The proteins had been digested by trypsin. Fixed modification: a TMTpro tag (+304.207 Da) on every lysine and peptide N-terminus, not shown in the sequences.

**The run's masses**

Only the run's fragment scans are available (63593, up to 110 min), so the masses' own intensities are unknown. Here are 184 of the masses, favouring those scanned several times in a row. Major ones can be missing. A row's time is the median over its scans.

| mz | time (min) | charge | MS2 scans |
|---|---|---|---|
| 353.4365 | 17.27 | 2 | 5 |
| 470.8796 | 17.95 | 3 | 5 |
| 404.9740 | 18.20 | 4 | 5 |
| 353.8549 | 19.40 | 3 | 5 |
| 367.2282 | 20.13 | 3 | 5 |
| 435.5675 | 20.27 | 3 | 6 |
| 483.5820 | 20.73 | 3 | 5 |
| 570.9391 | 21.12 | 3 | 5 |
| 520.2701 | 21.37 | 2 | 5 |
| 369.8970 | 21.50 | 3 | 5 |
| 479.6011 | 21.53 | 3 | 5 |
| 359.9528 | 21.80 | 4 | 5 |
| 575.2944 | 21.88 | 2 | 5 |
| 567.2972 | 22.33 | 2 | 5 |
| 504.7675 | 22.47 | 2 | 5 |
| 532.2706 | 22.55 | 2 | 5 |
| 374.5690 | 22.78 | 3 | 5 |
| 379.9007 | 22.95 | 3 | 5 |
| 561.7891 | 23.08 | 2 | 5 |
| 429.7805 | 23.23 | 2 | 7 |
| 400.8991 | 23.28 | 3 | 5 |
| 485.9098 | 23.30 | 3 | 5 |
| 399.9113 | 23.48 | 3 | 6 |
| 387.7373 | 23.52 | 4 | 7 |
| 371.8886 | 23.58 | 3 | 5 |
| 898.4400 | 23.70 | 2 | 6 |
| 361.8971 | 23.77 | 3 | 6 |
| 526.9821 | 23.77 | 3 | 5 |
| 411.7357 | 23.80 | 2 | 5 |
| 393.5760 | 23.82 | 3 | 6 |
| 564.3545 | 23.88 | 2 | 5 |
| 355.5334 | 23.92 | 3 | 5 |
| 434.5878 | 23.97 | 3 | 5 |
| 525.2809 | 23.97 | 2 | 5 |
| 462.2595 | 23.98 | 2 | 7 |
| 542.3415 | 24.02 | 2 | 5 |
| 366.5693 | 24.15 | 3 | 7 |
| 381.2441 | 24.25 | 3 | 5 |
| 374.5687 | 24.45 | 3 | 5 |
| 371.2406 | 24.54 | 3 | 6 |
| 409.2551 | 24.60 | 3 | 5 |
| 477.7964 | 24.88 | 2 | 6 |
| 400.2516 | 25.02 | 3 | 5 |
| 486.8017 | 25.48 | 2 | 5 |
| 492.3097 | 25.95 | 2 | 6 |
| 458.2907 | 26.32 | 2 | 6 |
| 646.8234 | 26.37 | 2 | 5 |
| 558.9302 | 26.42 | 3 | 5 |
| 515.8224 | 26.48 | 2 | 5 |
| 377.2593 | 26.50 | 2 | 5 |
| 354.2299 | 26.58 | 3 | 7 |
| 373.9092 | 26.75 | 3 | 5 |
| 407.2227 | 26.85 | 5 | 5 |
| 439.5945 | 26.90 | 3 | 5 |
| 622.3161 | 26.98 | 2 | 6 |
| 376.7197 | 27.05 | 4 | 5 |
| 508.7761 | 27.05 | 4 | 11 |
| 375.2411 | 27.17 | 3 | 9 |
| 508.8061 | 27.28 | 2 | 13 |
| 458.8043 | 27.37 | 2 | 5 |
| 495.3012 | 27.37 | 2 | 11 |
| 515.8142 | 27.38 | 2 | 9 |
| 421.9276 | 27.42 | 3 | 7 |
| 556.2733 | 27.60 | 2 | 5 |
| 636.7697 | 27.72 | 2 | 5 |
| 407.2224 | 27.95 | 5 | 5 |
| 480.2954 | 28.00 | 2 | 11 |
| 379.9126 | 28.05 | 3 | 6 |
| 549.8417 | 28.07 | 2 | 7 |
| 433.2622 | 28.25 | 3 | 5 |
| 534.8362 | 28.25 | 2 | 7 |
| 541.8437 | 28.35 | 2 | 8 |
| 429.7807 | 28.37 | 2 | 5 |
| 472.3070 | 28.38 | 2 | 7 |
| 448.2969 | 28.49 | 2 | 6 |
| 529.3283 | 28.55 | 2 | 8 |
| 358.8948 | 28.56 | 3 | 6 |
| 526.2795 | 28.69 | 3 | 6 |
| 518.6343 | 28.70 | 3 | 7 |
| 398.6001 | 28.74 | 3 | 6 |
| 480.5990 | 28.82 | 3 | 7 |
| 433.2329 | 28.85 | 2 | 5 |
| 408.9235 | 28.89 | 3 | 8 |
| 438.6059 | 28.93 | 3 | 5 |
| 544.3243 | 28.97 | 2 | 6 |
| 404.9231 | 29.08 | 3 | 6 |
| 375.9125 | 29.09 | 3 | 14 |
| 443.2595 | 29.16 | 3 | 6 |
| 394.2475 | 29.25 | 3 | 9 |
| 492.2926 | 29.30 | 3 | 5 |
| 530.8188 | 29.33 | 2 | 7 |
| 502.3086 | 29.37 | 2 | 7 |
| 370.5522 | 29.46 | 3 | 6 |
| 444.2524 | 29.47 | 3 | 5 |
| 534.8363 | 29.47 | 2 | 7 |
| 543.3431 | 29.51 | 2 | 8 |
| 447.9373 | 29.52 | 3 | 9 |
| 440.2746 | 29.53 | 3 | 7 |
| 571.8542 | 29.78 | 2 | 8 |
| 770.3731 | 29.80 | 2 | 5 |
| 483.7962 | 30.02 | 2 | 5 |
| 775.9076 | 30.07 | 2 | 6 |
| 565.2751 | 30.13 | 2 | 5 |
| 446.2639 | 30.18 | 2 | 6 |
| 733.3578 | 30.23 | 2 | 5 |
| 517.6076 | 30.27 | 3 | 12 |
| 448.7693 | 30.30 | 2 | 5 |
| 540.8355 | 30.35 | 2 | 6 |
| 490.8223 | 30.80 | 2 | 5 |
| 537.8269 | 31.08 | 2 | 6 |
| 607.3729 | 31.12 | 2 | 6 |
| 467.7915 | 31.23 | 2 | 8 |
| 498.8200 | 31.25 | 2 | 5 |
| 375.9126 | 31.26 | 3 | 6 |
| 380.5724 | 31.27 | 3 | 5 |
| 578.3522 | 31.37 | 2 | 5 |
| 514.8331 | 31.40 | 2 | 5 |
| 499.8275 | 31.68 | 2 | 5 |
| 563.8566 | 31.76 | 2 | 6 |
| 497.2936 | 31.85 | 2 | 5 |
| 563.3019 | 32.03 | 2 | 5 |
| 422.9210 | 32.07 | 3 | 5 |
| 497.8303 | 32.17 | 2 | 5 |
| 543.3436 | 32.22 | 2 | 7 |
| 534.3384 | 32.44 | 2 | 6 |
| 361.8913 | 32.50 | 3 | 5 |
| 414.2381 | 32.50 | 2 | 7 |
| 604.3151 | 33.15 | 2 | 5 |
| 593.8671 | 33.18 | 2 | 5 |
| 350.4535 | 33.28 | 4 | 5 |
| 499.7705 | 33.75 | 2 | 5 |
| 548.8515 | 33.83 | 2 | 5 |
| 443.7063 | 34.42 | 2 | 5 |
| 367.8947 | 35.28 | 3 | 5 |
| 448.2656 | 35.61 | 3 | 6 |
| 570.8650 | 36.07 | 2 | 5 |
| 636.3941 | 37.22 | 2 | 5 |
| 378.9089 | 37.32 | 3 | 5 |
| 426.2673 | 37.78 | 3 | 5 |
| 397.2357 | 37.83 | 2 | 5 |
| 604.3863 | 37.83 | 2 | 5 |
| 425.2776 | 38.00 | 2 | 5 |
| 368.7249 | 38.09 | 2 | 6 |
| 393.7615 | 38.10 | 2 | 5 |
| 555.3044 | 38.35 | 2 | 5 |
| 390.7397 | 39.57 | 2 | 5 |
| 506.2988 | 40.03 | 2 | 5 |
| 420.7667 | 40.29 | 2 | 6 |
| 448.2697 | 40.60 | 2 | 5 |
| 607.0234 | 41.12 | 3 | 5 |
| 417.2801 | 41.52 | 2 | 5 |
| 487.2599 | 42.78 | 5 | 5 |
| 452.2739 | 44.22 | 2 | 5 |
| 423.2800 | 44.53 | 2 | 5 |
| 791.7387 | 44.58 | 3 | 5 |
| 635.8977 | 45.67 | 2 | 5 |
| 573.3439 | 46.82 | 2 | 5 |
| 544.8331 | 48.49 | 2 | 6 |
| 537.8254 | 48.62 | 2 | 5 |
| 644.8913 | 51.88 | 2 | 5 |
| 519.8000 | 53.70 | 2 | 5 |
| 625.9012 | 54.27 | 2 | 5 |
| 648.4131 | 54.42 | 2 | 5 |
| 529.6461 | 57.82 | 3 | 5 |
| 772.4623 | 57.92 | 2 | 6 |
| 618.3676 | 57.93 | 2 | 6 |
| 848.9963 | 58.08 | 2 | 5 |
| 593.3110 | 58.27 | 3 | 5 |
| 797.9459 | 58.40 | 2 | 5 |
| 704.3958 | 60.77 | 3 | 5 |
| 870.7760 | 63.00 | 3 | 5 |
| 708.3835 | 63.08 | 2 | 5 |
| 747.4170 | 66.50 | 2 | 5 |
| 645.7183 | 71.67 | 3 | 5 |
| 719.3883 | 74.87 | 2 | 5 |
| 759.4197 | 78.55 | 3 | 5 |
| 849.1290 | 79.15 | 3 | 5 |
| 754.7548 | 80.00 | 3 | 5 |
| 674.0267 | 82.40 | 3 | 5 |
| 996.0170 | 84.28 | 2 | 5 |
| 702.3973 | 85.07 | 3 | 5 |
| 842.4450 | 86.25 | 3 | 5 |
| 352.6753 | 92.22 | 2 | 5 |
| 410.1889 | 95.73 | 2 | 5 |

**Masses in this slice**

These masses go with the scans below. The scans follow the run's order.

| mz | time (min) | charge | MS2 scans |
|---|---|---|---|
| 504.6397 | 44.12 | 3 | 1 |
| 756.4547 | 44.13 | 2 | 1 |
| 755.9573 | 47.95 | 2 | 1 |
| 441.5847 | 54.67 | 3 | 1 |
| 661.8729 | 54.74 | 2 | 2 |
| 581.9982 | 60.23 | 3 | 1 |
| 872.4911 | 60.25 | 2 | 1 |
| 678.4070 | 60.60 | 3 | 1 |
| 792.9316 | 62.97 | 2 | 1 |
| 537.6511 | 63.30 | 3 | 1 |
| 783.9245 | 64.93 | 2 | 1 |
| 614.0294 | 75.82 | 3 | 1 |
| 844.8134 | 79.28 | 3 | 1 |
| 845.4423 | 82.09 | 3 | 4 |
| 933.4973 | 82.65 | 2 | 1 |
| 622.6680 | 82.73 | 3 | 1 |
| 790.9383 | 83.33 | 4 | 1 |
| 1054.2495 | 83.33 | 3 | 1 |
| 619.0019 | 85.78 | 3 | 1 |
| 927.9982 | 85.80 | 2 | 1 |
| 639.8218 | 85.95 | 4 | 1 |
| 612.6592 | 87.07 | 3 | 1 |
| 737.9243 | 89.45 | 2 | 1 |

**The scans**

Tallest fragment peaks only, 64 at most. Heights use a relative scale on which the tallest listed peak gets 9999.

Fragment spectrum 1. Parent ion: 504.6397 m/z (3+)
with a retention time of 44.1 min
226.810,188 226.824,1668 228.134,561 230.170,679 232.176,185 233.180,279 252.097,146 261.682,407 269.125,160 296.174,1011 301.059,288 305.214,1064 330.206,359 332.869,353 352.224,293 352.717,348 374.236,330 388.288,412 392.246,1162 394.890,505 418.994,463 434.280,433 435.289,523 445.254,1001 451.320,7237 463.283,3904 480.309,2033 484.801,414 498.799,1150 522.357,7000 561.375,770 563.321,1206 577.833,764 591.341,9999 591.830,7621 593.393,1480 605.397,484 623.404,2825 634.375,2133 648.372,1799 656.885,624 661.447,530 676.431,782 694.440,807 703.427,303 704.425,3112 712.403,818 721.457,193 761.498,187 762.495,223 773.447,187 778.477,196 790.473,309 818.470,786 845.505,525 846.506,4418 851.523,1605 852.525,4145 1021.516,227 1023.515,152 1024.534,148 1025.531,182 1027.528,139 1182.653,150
Candidate: SAQLNATAK
Conf.: confident
Not ruled out: none
Peak assignments: y1 (451.320); y2 (522.357); y2++ (261.682); y3 (623.404); y4 (694.440); b1 (392.246); b2 (463.283); b3 (591.341); b4 (704.425); b5 (818.470); y3-H2O (605.397); y4-H2O (676.431); y5-H2O (790.473); a2 (435.289); int. LN (228.134); tag ion (305.214)

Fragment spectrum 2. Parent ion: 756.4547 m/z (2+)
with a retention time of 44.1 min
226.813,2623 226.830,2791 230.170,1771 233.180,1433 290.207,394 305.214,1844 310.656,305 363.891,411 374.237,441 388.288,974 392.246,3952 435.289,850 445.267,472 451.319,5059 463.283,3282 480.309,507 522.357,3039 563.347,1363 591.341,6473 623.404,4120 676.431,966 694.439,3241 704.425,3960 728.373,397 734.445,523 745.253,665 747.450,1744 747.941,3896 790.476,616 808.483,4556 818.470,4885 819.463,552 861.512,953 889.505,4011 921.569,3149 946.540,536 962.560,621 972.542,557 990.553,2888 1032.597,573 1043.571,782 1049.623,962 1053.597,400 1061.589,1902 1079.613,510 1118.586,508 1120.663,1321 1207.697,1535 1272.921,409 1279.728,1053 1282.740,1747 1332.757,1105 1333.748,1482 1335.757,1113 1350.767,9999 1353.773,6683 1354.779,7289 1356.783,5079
Same neutral mass as scan 1, at another charge and at about the same time. Recurring here: that scan's b2, b3, b4, b5, y1, y2, y3 and y4.
Candidate: SAQLNATAK
Conf.: confident
Not ruled out: none
Peak assignments: y1 (451.319); y2 (522.357); y3 (623.404); y4 (694.439); y5 (808.483); y6 (921.569); y7 (1049.623); y8 (1120.663); b1 (392.246); b2 (463.283); b3 (591.341); b4 (704.425); b5 (818.470); b6 (889.505); b7 (990.553); b8 (1061.589); y4-H2O (676.431); y5-H2O (790.476); y7-NH3 (1032.597); b2-H2O (445.267); b7-H2O (972.542); b8-H2O (1043.571); a2 (435.289); a3 (563.347); a6 (861.512); a7 (962.560); p-H2O++ (747.450); p-NH3++ (747.941); tag ion (305.214)

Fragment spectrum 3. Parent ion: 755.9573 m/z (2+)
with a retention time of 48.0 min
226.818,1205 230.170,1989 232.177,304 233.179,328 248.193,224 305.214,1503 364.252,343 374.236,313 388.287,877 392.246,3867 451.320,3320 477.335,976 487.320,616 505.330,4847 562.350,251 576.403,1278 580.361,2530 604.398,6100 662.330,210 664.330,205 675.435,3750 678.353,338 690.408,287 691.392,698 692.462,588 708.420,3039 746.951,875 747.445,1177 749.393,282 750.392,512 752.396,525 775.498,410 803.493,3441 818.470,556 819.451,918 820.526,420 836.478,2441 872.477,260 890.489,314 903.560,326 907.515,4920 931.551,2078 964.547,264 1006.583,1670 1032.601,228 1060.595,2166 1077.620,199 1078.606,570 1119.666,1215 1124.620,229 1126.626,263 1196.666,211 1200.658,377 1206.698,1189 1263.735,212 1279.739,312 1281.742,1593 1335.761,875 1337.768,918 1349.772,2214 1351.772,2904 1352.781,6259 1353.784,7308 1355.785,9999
Candidate: SLVAQQEK
Conf.: confident
Not ruled out: none
Peak assignments: y1 (451.320); y2 (580.361); y3 (708.420); y4 (836.478); y5 (907.515); y6 (1006.583); y7 (1119.666); b1 (392.246); b2 (505.330); b3 (604.398); b4 (675.435); b5 (803.493); b6 (931.551); b7 (1060.595); y2-H2O (562.350); y3-H2O (690.408); y3-NH3 (691.392); y4-H2O (818.470); y4-NH3 (819.451); y5-NH3 (890.489); b2-H2O (487.320); a1 (364.252); a2 (477.335); a3 (576.403); a5 (775.498); a6 (903.560); a7 (1032.601); p-H2O++ (746.951); p-NH3++ (747.445); tag ion (305.214)

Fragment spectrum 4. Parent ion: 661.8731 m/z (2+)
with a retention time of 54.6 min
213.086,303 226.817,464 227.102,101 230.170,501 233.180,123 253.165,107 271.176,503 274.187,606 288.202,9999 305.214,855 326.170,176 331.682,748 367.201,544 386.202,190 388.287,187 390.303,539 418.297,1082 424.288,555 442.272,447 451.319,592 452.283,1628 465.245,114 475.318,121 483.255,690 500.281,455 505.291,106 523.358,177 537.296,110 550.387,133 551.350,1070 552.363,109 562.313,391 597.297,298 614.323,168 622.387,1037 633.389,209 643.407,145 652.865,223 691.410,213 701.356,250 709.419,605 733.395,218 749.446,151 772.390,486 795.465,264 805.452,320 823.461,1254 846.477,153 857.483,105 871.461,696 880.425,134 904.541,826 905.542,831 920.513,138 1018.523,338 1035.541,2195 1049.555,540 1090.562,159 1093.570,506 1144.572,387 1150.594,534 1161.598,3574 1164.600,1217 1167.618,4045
Candidate: FVASNPDIR
Conf.: confident
Not ruled out: none
Peak assignments: y2 (288.202); y4 (500.281); y5 (614.323); y6 (701.356); y7 (772.390); y8 (871.461); b1 (452.283); b2 (551.350); b3 (622.387); b4 (709.419); b5 (823.461); b6 (920.513); b7 (1035.541); y2-NH3 (271.176); y3-NH3 (386.202); y4-NH3 (483.255); y5-NH3 (597.297); b4-H2O (691.410); b5-H2O (805.452); b7-NH3 (1018.523); a1 (424.288); a2 (523.358); a5 (795.465); p-H2O++ (652.865); int. PD (213.086); int. PDI (326.170); tag ion (305.214)

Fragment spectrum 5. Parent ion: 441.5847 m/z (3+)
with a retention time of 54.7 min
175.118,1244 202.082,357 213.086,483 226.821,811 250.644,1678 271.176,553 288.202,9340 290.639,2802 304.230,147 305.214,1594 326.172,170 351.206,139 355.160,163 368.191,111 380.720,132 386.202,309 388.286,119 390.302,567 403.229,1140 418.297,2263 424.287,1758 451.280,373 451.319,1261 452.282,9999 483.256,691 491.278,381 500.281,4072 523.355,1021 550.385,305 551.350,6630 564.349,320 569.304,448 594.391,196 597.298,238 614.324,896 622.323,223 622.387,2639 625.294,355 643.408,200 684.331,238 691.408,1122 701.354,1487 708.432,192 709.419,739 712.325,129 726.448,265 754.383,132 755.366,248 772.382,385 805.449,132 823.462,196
Same neutral mass as scan 4, in a different charge state and at about the same time. Recurring here: scan 4's b2, b3, b4, b5, y2, y4, y5 and y6.
Candidate: FVASNPDIR
Conf.: confident
Not ruled out: none
Peak assignments: y1 (175.118); y2 (288.202); y3 (403.229); y4 (500.281); y4++ (250.644); y5 (614.324); y6 (701.354); b1 (452.282); b2 (551.350); b3 (622.387); b4 (709.419); b5 (823.462); y2-NH3 (271.176); y3-NH3 (386.202); y4-NH3 (483.256); y5-NH3 (597.298); y6-NH3 (684.331); y7-H2O (754.383); y7-NH3 (755.366); b4-H2O (691.408); b5-H2O (805.449); a1 (424.287); a2 (523.355); a3 (594.391); int. SN (202.082); int. PD (213.086); int. PDI (326.172); tag ion (305.214)

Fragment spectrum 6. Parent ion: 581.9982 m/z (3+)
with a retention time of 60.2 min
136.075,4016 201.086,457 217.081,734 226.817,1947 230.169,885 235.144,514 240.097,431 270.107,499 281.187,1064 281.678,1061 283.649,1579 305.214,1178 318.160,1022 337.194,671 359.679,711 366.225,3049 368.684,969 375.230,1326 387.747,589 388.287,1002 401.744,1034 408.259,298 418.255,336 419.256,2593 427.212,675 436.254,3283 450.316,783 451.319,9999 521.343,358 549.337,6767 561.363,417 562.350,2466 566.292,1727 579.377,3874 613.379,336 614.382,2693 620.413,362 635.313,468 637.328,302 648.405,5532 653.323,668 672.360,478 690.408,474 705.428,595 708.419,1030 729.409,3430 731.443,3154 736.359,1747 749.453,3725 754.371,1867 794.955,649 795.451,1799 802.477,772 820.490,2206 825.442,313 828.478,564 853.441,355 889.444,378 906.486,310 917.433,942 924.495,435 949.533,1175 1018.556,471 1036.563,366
Candidate: MLVTAESEQK
Conf.: confident
Not ruled out: none
Peak assignments: y1 (451.319); y2 (579.377); y3 (708.419); y4 (795.451); y5 (924.495); b1 (436.254); b2 (549.337); b3 (648.405); b4 (749.453); b5 (820.490); b6 (949.533); b7 (1036.563); y2-H2O (561.363); y2-NH3 (562.350); y2-NH3++ (281.678); y3-H2O (690.408); y5-H2O (906.486); b4-H2O (731.443); b5-H2O (802.477); b7-H2O (1018.556); a1 (408.259); a2 (521.343); a3 (620.413); int. AE (201.086); int. ES (217.081); tag ion (305.214)

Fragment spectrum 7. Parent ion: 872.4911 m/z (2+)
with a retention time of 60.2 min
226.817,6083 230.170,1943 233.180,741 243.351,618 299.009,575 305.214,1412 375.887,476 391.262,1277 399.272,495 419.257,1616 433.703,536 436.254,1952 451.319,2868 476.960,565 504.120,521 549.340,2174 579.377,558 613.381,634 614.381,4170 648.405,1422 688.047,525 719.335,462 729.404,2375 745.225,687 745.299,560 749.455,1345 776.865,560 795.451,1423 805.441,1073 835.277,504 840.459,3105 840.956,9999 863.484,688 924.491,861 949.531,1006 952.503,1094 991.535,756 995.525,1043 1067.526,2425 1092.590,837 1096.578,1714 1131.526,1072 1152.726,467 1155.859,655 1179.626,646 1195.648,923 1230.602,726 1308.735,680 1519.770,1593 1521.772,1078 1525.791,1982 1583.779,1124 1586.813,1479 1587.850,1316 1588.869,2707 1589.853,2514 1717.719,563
The same neutral mass as scan 6, in a different charge state and at about the same time. The peaks in common include that scan's b2, b3, b4, b6, y1, y2, y4 and y5.
Candidate: MLVTAESEQK
Conf.: confident
Not ruled out: none
Peak assignments: y1 (451.319); y2 (579.377); y4 (795.451); y5 (924.491); y6 (995.525); y7 (1096.578); y8 (1195.648); y9 (1308.735); b1 (436.254); b2 (549.340); b3 (648.405); b4 (749.455); b6 (949.531); p-H2O++ (863.484); tag ion (305.214)

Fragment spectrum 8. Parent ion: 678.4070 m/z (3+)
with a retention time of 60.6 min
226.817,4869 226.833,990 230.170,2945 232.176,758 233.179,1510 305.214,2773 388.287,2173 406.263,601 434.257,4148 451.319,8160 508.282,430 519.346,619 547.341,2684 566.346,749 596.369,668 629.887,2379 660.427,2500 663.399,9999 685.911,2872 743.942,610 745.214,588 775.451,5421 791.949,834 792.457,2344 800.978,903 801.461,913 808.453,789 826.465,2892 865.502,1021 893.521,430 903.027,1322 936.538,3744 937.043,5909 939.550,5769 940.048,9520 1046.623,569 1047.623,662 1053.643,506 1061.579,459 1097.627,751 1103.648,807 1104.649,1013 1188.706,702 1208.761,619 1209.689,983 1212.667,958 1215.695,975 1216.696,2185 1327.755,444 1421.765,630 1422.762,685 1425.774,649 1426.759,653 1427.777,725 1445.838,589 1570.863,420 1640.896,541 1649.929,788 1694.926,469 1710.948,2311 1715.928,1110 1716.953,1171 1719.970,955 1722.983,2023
Candidate: ELIDKYPDK
Conf.: confident
Not ruled out: none
Peak assignments: y1 (451.319); y2 (566.346); y3 (663.399); y4 (826.465); y5++ (629.887); y7++ (743.942); b1 (434.257); b2 (547.341); b3 (660.427); b4 (775.451); b6++ (685.911); b8++ (791.949); y4-H2O (808.453); a1 (406.263); a2 (519.346); tag ion (305.214)

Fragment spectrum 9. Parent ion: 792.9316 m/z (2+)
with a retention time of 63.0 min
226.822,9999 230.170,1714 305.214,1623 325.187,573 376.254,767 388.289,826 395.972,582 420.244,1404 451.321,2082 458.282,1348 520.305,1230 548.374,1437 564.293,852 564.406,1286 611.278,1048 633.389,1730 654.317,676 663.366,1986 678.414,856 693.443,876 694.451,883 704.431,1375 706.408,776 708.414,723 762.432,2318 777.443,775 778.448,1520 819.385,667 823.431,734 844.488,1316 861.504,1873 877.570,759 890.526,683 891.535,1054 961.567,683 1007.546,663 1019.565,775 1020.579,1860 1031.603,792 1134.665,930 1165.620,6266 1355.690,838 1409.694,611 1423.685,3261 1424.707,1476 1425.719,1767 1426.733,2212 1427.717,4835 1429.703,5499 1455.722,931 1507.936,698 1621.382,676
Candidate: DGSVVVLGYTDR
Conf.: confident
Not ruled out: none
Peak assignments: y5 (611.278); y7 (823.431); y11 (1165.620); b1 (420.244); b3 (564.293); b4 (663.366); b5 (762.432); b6 (861.504); b8 (1031.603); tag ion (305.214)
Looks chimeric with: STNVAIEIK/2 at m/z 791.99, with y1 (451.321); y2 (564.406); y3 (693.443); b4 (706.408); b5 (777.443); y5 (877.570); b6 (890.526); b7 (1019.565)

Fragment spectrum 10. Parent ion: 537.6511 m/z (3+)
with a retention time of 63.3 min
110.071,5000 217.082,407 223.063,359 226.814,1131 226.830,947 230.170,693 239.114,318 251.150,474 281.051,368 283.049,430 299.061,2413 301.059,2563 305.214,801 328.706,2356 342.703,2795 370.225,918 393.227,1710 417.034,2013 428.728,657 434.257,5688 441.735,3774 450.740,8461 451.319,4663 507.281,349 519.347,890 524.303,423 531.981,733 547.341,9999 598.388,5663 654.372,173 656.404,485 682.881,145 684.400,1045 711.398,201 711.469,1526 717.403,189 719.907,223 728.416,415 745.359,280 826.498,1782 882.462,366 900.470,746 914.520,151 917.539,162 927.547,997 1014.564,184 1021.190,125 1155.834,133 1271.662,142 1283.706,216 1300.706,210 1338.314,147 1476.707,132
Candidate: ELHTDIFK
Conf.: confident
Not ruled out: none
Peak assignments: y1 (451.319); y2 (598.388); y3 (711.469); y4 (826.498); y5 (927.547); b1 (434.257); b2 (547.341); b3 (684.400); b3++ (342.703); b4++ (393.227); b5 (900.470); b5++ (450.740); b6++ (507.281); b5-H2O (882.462); b5-H2O++ (441.735); a2 (519.347); a3 (656.404); int. TD (217.082); int. HT (239.114); int. LH (251.150); imm(H) (110.071); tag ion (305.214)

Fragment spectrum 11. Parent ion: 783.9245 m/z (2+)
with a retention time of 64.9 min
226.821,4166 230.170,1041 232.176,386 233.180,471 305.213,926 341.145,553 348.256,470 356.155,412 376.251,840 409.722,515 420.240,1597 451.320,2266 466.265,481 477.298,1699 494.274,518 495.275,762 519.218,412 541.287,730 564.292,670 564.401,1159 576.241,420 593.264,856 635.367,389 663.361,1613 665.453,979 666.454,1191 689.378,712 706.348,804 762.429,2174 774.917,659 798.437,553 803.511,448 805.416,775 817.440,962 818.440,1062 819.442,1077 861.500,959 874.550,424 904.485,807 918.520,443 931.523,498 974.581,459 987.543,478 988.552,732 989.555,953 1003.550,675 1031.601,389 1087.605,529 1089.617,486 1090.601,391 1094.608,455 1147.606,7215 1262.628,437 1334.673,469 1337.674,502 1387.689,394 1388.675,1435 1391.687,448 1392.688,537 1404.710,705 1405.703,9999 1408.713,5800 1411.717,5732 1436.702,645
Candidate: DGSVVVLGYT[Dehydrated]DR
Conf.: tentative
Not ruled out: DGSVVVLGYTD[Dehydrated]R [tentative]
Peak assignments (best match): y5 (593.264); y6 (706.348); y7 (805.416); y8 (904.485); y9 (1003.550); y11 (1147.606); b1 (420.240); b3 (564.292); b4 (663.361); b5 (762.429); b6 (861.500); b7 (974.581); b8 (1031.601); y3-NH3 (356.155); y4-NH3 (519.218); y5-NH3 (576.241); a4 (635.367); p-H2O++ (774.917); tag ion (305.213)

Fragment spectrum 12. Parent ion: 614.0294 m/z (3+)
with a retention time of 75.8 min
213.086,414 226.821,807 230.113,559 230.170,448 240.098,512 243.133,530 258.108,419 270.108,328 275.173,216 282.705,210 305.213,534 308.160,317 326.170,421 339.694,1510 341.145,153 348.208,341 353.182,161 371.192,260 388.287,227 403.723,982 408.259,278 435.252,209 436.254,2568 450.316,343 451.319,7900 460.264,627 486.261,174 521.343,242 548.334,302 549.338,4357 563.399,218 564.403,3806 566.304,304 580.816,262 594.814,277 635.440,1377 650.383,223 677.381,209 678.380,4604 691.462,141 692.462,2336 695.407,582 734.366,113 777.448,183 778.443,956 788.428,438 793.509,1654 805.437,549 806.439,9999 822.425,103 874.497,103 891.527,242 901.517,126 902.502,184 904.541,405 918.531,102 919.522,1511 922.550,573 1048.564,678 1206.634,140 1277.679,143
Candidate: MLEAGLIEEVK
Conf.: fairly confident
Not ruled out: none
Peak assignments: y1 (451.319); b1 (436.254); b2 (549.338); b3 (678.380); b5 (806.439); b6 (919.522); b5-H2O (788.428); b6-H2O (901.517); a1 (408.259); a2 (521.343); a3 (650.383); a5 (778.443); a6 (891.527); int. EAG-H2O (240.098); int. LE (243.133); int. EAG (258.108); int. LEAG (371.192); tag ion (305.213)

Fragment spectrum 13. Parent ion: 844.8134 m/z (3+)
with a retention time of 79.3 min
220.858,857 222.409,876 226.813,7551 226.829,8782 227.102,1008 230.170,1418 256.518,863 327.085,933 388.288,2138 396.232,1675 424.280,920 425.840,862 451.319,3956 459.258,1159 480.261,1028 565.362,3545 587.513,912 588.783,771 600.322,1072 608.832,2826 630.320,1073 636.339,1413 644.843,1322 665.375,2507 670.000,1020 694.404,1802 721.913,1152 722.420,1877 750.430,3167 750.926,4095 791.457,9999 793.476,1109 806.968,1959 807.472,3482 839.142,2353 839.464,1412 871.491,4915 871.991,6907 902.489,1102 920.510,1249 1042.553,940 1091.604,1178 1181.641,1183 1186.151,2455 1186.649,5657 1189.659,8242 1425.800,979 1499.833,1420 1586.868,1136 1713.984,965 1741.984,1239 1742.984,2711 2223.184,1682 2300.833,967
Candidate: GGNIRDGIELLGLEPENK
Conf.: confident
Not ruled out: none
Peak assignments: y1 (451.319); y2 (565.362); y3 (694.404); y4 (791.457); y4++ (396.232); b6++ (459.258); b9++ (608.832); b10++ (665.375); b11++ (721.913); b12++ (750.430); b13++ (806.968); b14 (1741.984); b14++ (871.491); y5-H2O (902.489); b9-NH3++ (600.322); b11-NH3 (1425.800); a14 (1713.984); p-NH3+++ (839.142); int. EP (227.102); b11++ isotope (722.420); b12++ isotope (750.926); b13++ isotope (807.472); b14++ isotope (871.991)

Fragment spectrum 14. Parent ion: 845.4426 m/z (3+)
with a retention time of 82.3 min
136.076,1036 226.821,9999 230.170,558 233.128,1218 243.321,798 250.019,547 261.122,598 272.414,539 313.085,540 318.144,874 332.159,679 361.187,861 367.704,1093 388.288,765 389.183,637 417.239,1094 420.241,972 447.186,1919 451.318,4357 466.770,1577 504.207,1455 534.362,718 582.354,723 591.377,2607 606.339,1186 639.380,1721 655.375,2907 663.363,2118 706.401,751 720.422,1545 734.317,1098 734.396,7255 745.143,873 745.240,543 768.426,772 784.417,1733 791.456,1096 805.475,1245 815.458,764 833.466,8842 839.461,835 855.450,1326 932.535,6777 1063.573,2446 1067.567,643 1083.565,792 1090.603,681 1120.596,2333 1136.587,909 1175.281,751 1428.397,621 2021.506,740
Candidate: DSVGAVVMGPYADLAEGM[Oxidation]K
Conf.: confident
Not ruled out: none
Peak assignments: y1 (451.318); y3 (655.375); y4 (784.417); y5 (855.450); y7 (1083.565); b1 (420.241); b3 (606.339); b4 (663.363); b5 (734.396); b6 (833.466); b7 (932.535); b8 (1063.573); b9 (1120.596); y3-CH4SO (591.377); y4-CH4SO (720.422); y5-CH4SO (791.456); y8-CH4SO (1090.603); y8-H2O (1136.587); b6-H2O (815.458); a5 (706.401); a6 (805.475); int. PY-CO (233.128); int. PY (261.122); int. GPY (318.144); int. PYA (332.159); int. GPYA (389.183); int. PYAD (447.186); imm(Y) (136.076)

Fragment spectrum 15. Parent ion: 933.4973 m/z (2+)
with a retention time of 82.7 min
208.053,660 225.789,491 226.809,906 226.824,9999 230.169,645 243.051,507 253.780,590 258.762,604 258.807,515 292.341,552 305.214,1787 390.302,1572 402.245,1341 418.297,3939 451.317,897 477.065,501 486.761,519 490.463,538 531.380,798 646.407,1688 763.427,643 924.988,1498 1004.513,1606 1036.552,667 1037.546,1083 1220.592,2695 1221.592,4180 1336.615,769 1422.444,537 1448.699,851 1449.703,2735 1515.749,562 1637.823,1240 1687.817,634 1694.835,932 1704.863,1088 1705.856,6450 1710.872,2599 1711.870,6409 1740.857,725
Candidate: ILDSESSWIELNR
Conf.: confident
Not ruled out: none
Peak assignments: y3 (402.245); y8 (1004.513); y10 (1220.592); y12 (1448.699); b1 (418.297); b2 (531.380); b3 (646.407); b7 (1036.552); a1 (390.302); p-NH3++ (924.988); tag ion (305.214)

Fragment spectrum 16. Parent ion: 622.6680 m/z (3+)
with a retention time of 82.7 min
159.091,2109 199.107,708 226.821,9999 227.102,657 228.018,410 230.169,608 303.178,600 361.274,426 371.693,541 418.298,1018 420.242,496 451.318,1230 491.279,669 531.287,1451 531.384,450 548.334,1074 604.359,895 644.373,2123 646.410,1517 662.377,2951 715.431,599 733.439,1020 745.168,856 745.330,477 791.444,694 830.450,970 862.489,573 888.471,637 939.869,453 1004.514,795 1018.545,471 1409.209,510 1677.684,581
Same neutral mass as scan 15, in a different charge state and at about the same time. Shared peaks include scan 15's b1, b2, b3 and y8.
Candidate: ILDSESSWIELNR
Conf.: confident
Not ruled out: none
Peak assignments: y4 (531.287); y5 (644.373); y6 (830.450); y8 (1004.514); b1 (418.298); b2 (531.384); b3 (646.410); b4 (733.439); b5 (862.489); b4-H2O (715.431); b7-H2O (1018.545); imm(W) (159.091)

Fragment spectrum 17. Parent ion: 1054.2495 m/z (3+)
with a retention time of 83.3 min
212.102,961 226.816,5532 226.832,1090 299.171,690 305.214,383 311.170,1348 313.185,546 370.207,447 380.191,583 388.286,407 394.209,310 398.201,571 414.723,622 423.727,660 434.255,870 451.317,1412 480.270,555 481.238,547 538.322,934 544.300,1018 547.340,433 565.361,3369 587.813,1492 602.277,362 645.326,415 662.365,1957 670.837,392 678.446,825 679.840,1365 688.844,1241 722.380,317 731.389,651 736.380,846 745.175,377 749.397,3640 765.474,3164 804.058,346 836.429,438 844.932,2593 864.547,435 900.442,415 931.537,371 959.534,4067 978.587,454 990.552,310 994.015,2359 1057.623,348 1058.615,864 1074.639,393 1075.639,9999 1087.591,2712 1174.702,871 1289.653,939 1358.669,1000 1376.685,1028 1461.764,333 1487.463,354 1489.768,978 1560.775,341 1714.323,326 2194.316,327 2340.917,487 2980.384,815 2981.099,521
Candidate: ELDSPIQSDSIQALNAVPNVSINK
Conf.: confident
Not ruled out: none
Peak assignments: y1 (451.317); y2 (565.361); y3 (678.446); y4 (765.474); y5 (864.547); y6 (978.587); y7 (1075.639); y7++ (538.322); y8 (1174.702); b1 (434.255); b2 (547.340); b3 (662.365); b4 (749.397); b6 (959.534); b7 (1087.591); b9 (1289.653); b10 (1376.685); b11 (1489.768); y7-H2O (1057.623); y7-NH3 (1058.615); b4-H2O (731.389); b10-H2O (1358.669); a6 (931.537); a11 (1461.764); int. PN (212.102); int. ALN (299.171); int. VPN (311.170); int. IQA (313.185); int. ALNA (370.207); int. PNVS (398.201); tag ion (305.214)

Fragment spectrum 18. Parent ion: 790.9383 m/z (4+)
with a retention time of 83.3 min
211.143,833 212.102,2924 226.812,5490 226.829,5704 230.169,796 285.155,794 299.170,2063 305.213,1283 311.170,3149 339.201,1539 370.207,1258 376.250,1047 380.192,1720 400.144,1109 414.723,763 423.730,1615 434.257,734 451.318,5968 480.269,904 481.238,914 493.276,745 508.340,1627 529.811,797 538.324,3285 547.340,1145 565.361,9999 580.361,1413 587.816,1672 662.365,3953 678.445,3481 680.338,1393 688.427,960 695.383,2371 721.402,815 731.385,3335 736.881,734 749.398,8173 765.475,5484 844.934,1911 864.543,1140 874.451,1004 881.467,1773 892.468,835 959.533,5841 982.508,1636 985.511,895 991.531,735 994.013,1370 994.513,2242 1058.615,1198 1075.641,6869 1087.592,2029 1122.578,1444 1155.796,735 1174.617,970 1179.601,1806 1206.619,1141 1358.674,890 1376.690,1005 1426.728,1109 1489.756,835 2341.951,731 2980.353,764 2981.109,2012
Same neutral mass as scan 17, at another charge and at about the same time. The peaks in common include scan 17's b11, y1, y2, y3, y4, y5, y7 and y7++.
Candidate: ELDSPIQSDSIQALNAVPNVSINK
Conf.: confident
Not ruled out: none
Peak assignments: y1 (451.318); y2 (565.361); y3 (678.445); y4 (765.475); y5 (864.543); y7 (1075.641); y7++ (538.324); b1 (434.257); b2 (547.340); b3 (662.365); b4 (749.398); b6 (959.533); b7 (1087.592); b8 (1174.617); b10 (1376.690); b11 (1489.756); y7-NH3 (1058.615); y7-NH3++ (529.811); b4-H2O (731.385); b10-H2O (1358.674); a4 (721.402); int. PI (211.143); int. PN (212.102); int. NAV (285.155); int. ALN (299.170); int. VPN (311.170); int. PIQ (339.201); int. ALNA (370.207); tag ion (305.213)

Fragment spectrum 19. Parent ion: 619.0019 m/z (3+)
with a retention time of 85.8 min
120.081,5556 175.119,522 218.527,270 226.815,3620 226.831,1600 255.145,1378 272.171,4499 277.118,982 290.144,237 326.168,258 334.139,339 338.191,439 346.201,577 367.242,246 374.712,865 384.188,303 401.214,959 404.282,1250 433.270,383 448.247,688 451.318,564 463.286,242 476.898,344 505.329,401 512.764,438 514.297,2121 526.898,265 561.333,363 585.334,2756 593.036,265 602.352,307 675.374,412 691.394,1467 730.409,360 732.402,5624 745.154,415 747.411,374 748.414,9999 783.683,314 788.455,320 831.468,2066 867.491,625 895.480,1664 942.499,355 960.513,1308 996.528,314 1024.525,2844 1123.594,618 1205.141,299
Candidate: VTDAGFEVFALEPR
Conf.: confident
Not ruled out: none
Peak assignments: y1 (175.119); y2 (272.171); y3 (401.214); y4 (514.297); y5 (585.334); y6 (732.402); y7 (831.468); y8 (960.513); b1 (404.282); b2 (505.329); b4 (691.394); b5 (748.414); b6 (895.480); b7 (1024.525); b8 (1123.594); y2-NH3 (255.145); y3-NH3 (384.188); y8-H2O (942.499); b3-H2O (602.352); b5-H2O (730.409); a6 (867.491); a7 (996.528); int. FE (277.118); int. GFE (334.139); imm(F) (120.081)

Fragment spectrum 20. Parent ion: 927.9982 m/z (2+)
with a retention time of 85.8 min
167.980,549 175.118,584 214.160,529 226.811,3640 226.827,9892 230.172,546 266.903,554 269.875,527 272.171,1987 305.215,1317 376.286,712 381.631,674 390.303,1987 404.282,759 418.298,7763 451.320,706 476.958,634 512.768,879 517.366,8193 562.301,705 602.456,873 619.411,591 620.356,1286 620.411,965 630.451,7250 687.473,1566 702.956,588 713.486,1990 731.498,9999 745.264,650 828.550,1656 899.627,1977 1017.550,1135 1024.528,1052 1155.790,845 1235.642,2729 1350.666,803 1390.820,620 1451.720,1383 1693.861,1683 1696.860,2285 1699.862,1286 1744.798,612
Same neutral mass as scan 19, in a different charge state and at about the same time. The peaks in common include scan 19's b1, b7, y1 and y2.
Candidate: VTDAGFEVFALEPR
Conf.: fairly confident
Not ruled out: none
Peak assignments: y1 (175.118); y2 (272.171); y11 (1235.642); y12 (1350.666); y13 (1451.720); b1 (404.282); b3 (620.356); b7 (1024.528); a1 (376.286); tag ion (305.215)

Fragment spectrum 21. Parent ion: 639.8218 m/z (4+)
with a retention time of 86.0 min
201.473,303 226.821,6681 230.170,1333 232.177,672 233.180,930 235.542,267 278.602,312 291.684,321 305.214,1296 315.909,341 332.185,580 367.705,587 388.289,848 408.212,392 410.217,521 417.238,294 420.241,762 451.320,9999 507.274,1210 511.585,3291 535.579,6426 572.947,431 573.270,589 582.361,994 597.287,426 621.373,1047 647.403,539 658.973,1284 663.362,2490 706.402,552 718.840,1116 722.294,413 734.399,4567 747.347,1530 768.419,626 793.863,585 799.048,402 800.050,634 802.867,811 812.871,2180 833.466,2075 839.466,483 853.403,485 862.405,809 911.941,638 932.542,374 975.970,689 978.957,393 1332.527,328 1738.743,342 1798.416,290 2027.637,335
Compared with scan 14, the neutral mass is about 21.95 Da heavier. Shared peaks include scan 14's b1, b4, b5, b6, b7 and y1.
Candidate: DSVGAVVMGPYADLAEGMK with a calcium ion in place of two protons (+37.947 Da) (unlocalised)
Conf.: fairly confident
Not ruled out: none
Peak assignments: y1 (451.320); y2 (582.361); y2++ (291.684); y4 (768.419); y5 (839.466); y10++ (718.840); y11++ (747.347); y12++ (812.871); y13++ (862.405); y14++ (911.941); y16++ (975.970); b1 (420.241); b2 (507.274); b4 (663.362); b5 (734.399); b6 (833.466); b7 (932.542); y3-H2O (621.373); y13-H2O++ (853.403); a5 (706.402); tag ion (305.214)

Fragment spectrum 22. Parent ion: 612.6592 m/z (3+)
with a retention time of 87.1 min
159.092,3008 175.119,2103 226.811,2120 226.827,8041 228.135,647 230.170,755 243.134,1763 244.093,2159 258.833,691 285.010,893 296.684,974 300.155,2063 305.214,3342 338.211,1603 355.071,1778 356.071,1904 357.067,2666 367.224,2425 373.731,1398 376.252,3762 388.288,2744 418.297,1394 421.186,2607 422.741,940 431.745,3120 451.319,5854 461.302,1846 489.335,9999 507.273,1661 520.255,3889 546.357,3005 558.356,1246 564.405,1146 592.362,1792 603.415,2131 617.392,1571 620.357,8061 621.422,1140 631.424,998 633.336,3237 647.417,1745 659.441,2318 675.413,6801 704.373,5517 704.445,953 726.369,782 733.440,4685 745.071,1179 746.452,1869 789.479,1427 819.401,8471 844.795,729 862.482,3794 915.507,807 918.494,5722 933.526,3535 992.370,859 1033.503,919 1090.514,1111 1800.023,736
Candidate: ALWAGDVDALVMDR
Conf.: confident
Not ruled out: none
Peak assignments: y1 (175.119); y3 (421.186); y4 (520.255); y5 (633.336); y6 (704.373); y7 (819.401); y9 (1033.503); y10 (1090.514); b1 (376.252); b2 (489.335); b3 (675.413); b4 (746.452); b6 (918.494); a3 (647.417); int. AGD (244.093); int. DAL (300.155); imm(W) (159.092); tag ion (305.214)

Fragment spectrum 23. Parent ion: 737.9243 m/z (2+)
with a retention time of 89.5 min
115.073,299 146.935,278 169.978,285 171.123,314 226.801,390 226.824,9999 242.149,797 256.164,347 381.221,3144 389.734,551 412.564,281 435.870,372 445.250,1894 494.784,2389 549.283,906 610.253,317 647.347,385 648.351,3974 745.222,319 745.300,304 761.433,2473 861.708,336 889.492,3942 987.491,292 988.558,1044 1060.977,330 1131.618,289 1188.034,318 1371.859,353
Candidate: DEVLQVVGAIAG
Conf.: fairly confident
Not ruled out: none
Peak assignments: b2 (549.283); b3 (648.351); b4 (761.433); b5 (889.492); b6 (988.558); y3-H2O (242.149); int. VVG (256.164)

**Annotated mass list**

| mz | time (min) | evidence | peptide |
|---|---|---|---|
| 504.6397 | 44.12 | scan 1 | SAQLNATAK |
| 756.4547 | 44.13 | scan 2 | SAQLNATAK |
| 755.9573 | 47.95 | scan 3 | SLVAQQEK |
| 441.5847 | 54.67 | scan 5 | FVASNPDIR |
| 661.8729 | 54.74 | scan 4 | FVASNPDIR |
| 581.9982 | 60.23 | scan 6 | MLVTAESEQK |
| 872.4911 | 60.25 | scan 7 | MLVTAESEQK |
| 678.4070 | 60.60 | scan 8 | ELIDKYPDK |
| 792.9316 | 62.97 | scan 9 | DGSVVVLGYTDR |
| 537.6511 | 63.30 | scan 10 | ELHTDIFK |
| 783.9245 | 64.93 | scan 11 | DGSVVVLGYT[Dehydrated]DR (site uncertain) |
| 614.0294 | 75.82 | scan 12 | MLEAGLIEEVK |
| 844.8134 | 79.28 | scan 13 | GGNIRDGIELLGLEPENK |
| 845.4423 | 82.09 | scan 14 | DSVGAVVMGPYADLAEGM[Oxidation]K |
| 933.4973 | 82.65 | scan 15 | ILDSESSWIELNR |
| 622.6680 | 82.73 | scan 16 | ILDSESSWIELNR |
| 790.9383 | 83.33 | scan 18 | ELDSPIQSDSIQALNAVPNVSINK |
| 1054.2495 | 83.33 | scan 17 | ELDSPIQSDSIQALNAVPNVSINK |
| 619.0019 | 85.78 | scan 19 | VTDAGFEVFALEPR |
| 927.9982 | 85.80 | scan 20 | VTDAGFEVFALEPR |
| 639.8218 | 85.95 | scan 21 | DSVGAVVMGPYADLAEGMK, carrying a calcium ion in place of two protons (+37.947 Da) at an undetermined site |
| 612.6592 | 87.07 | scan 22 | ALWAGDVDALVMDR |
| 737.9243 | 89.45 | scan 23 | DEVLQVVGAIAG |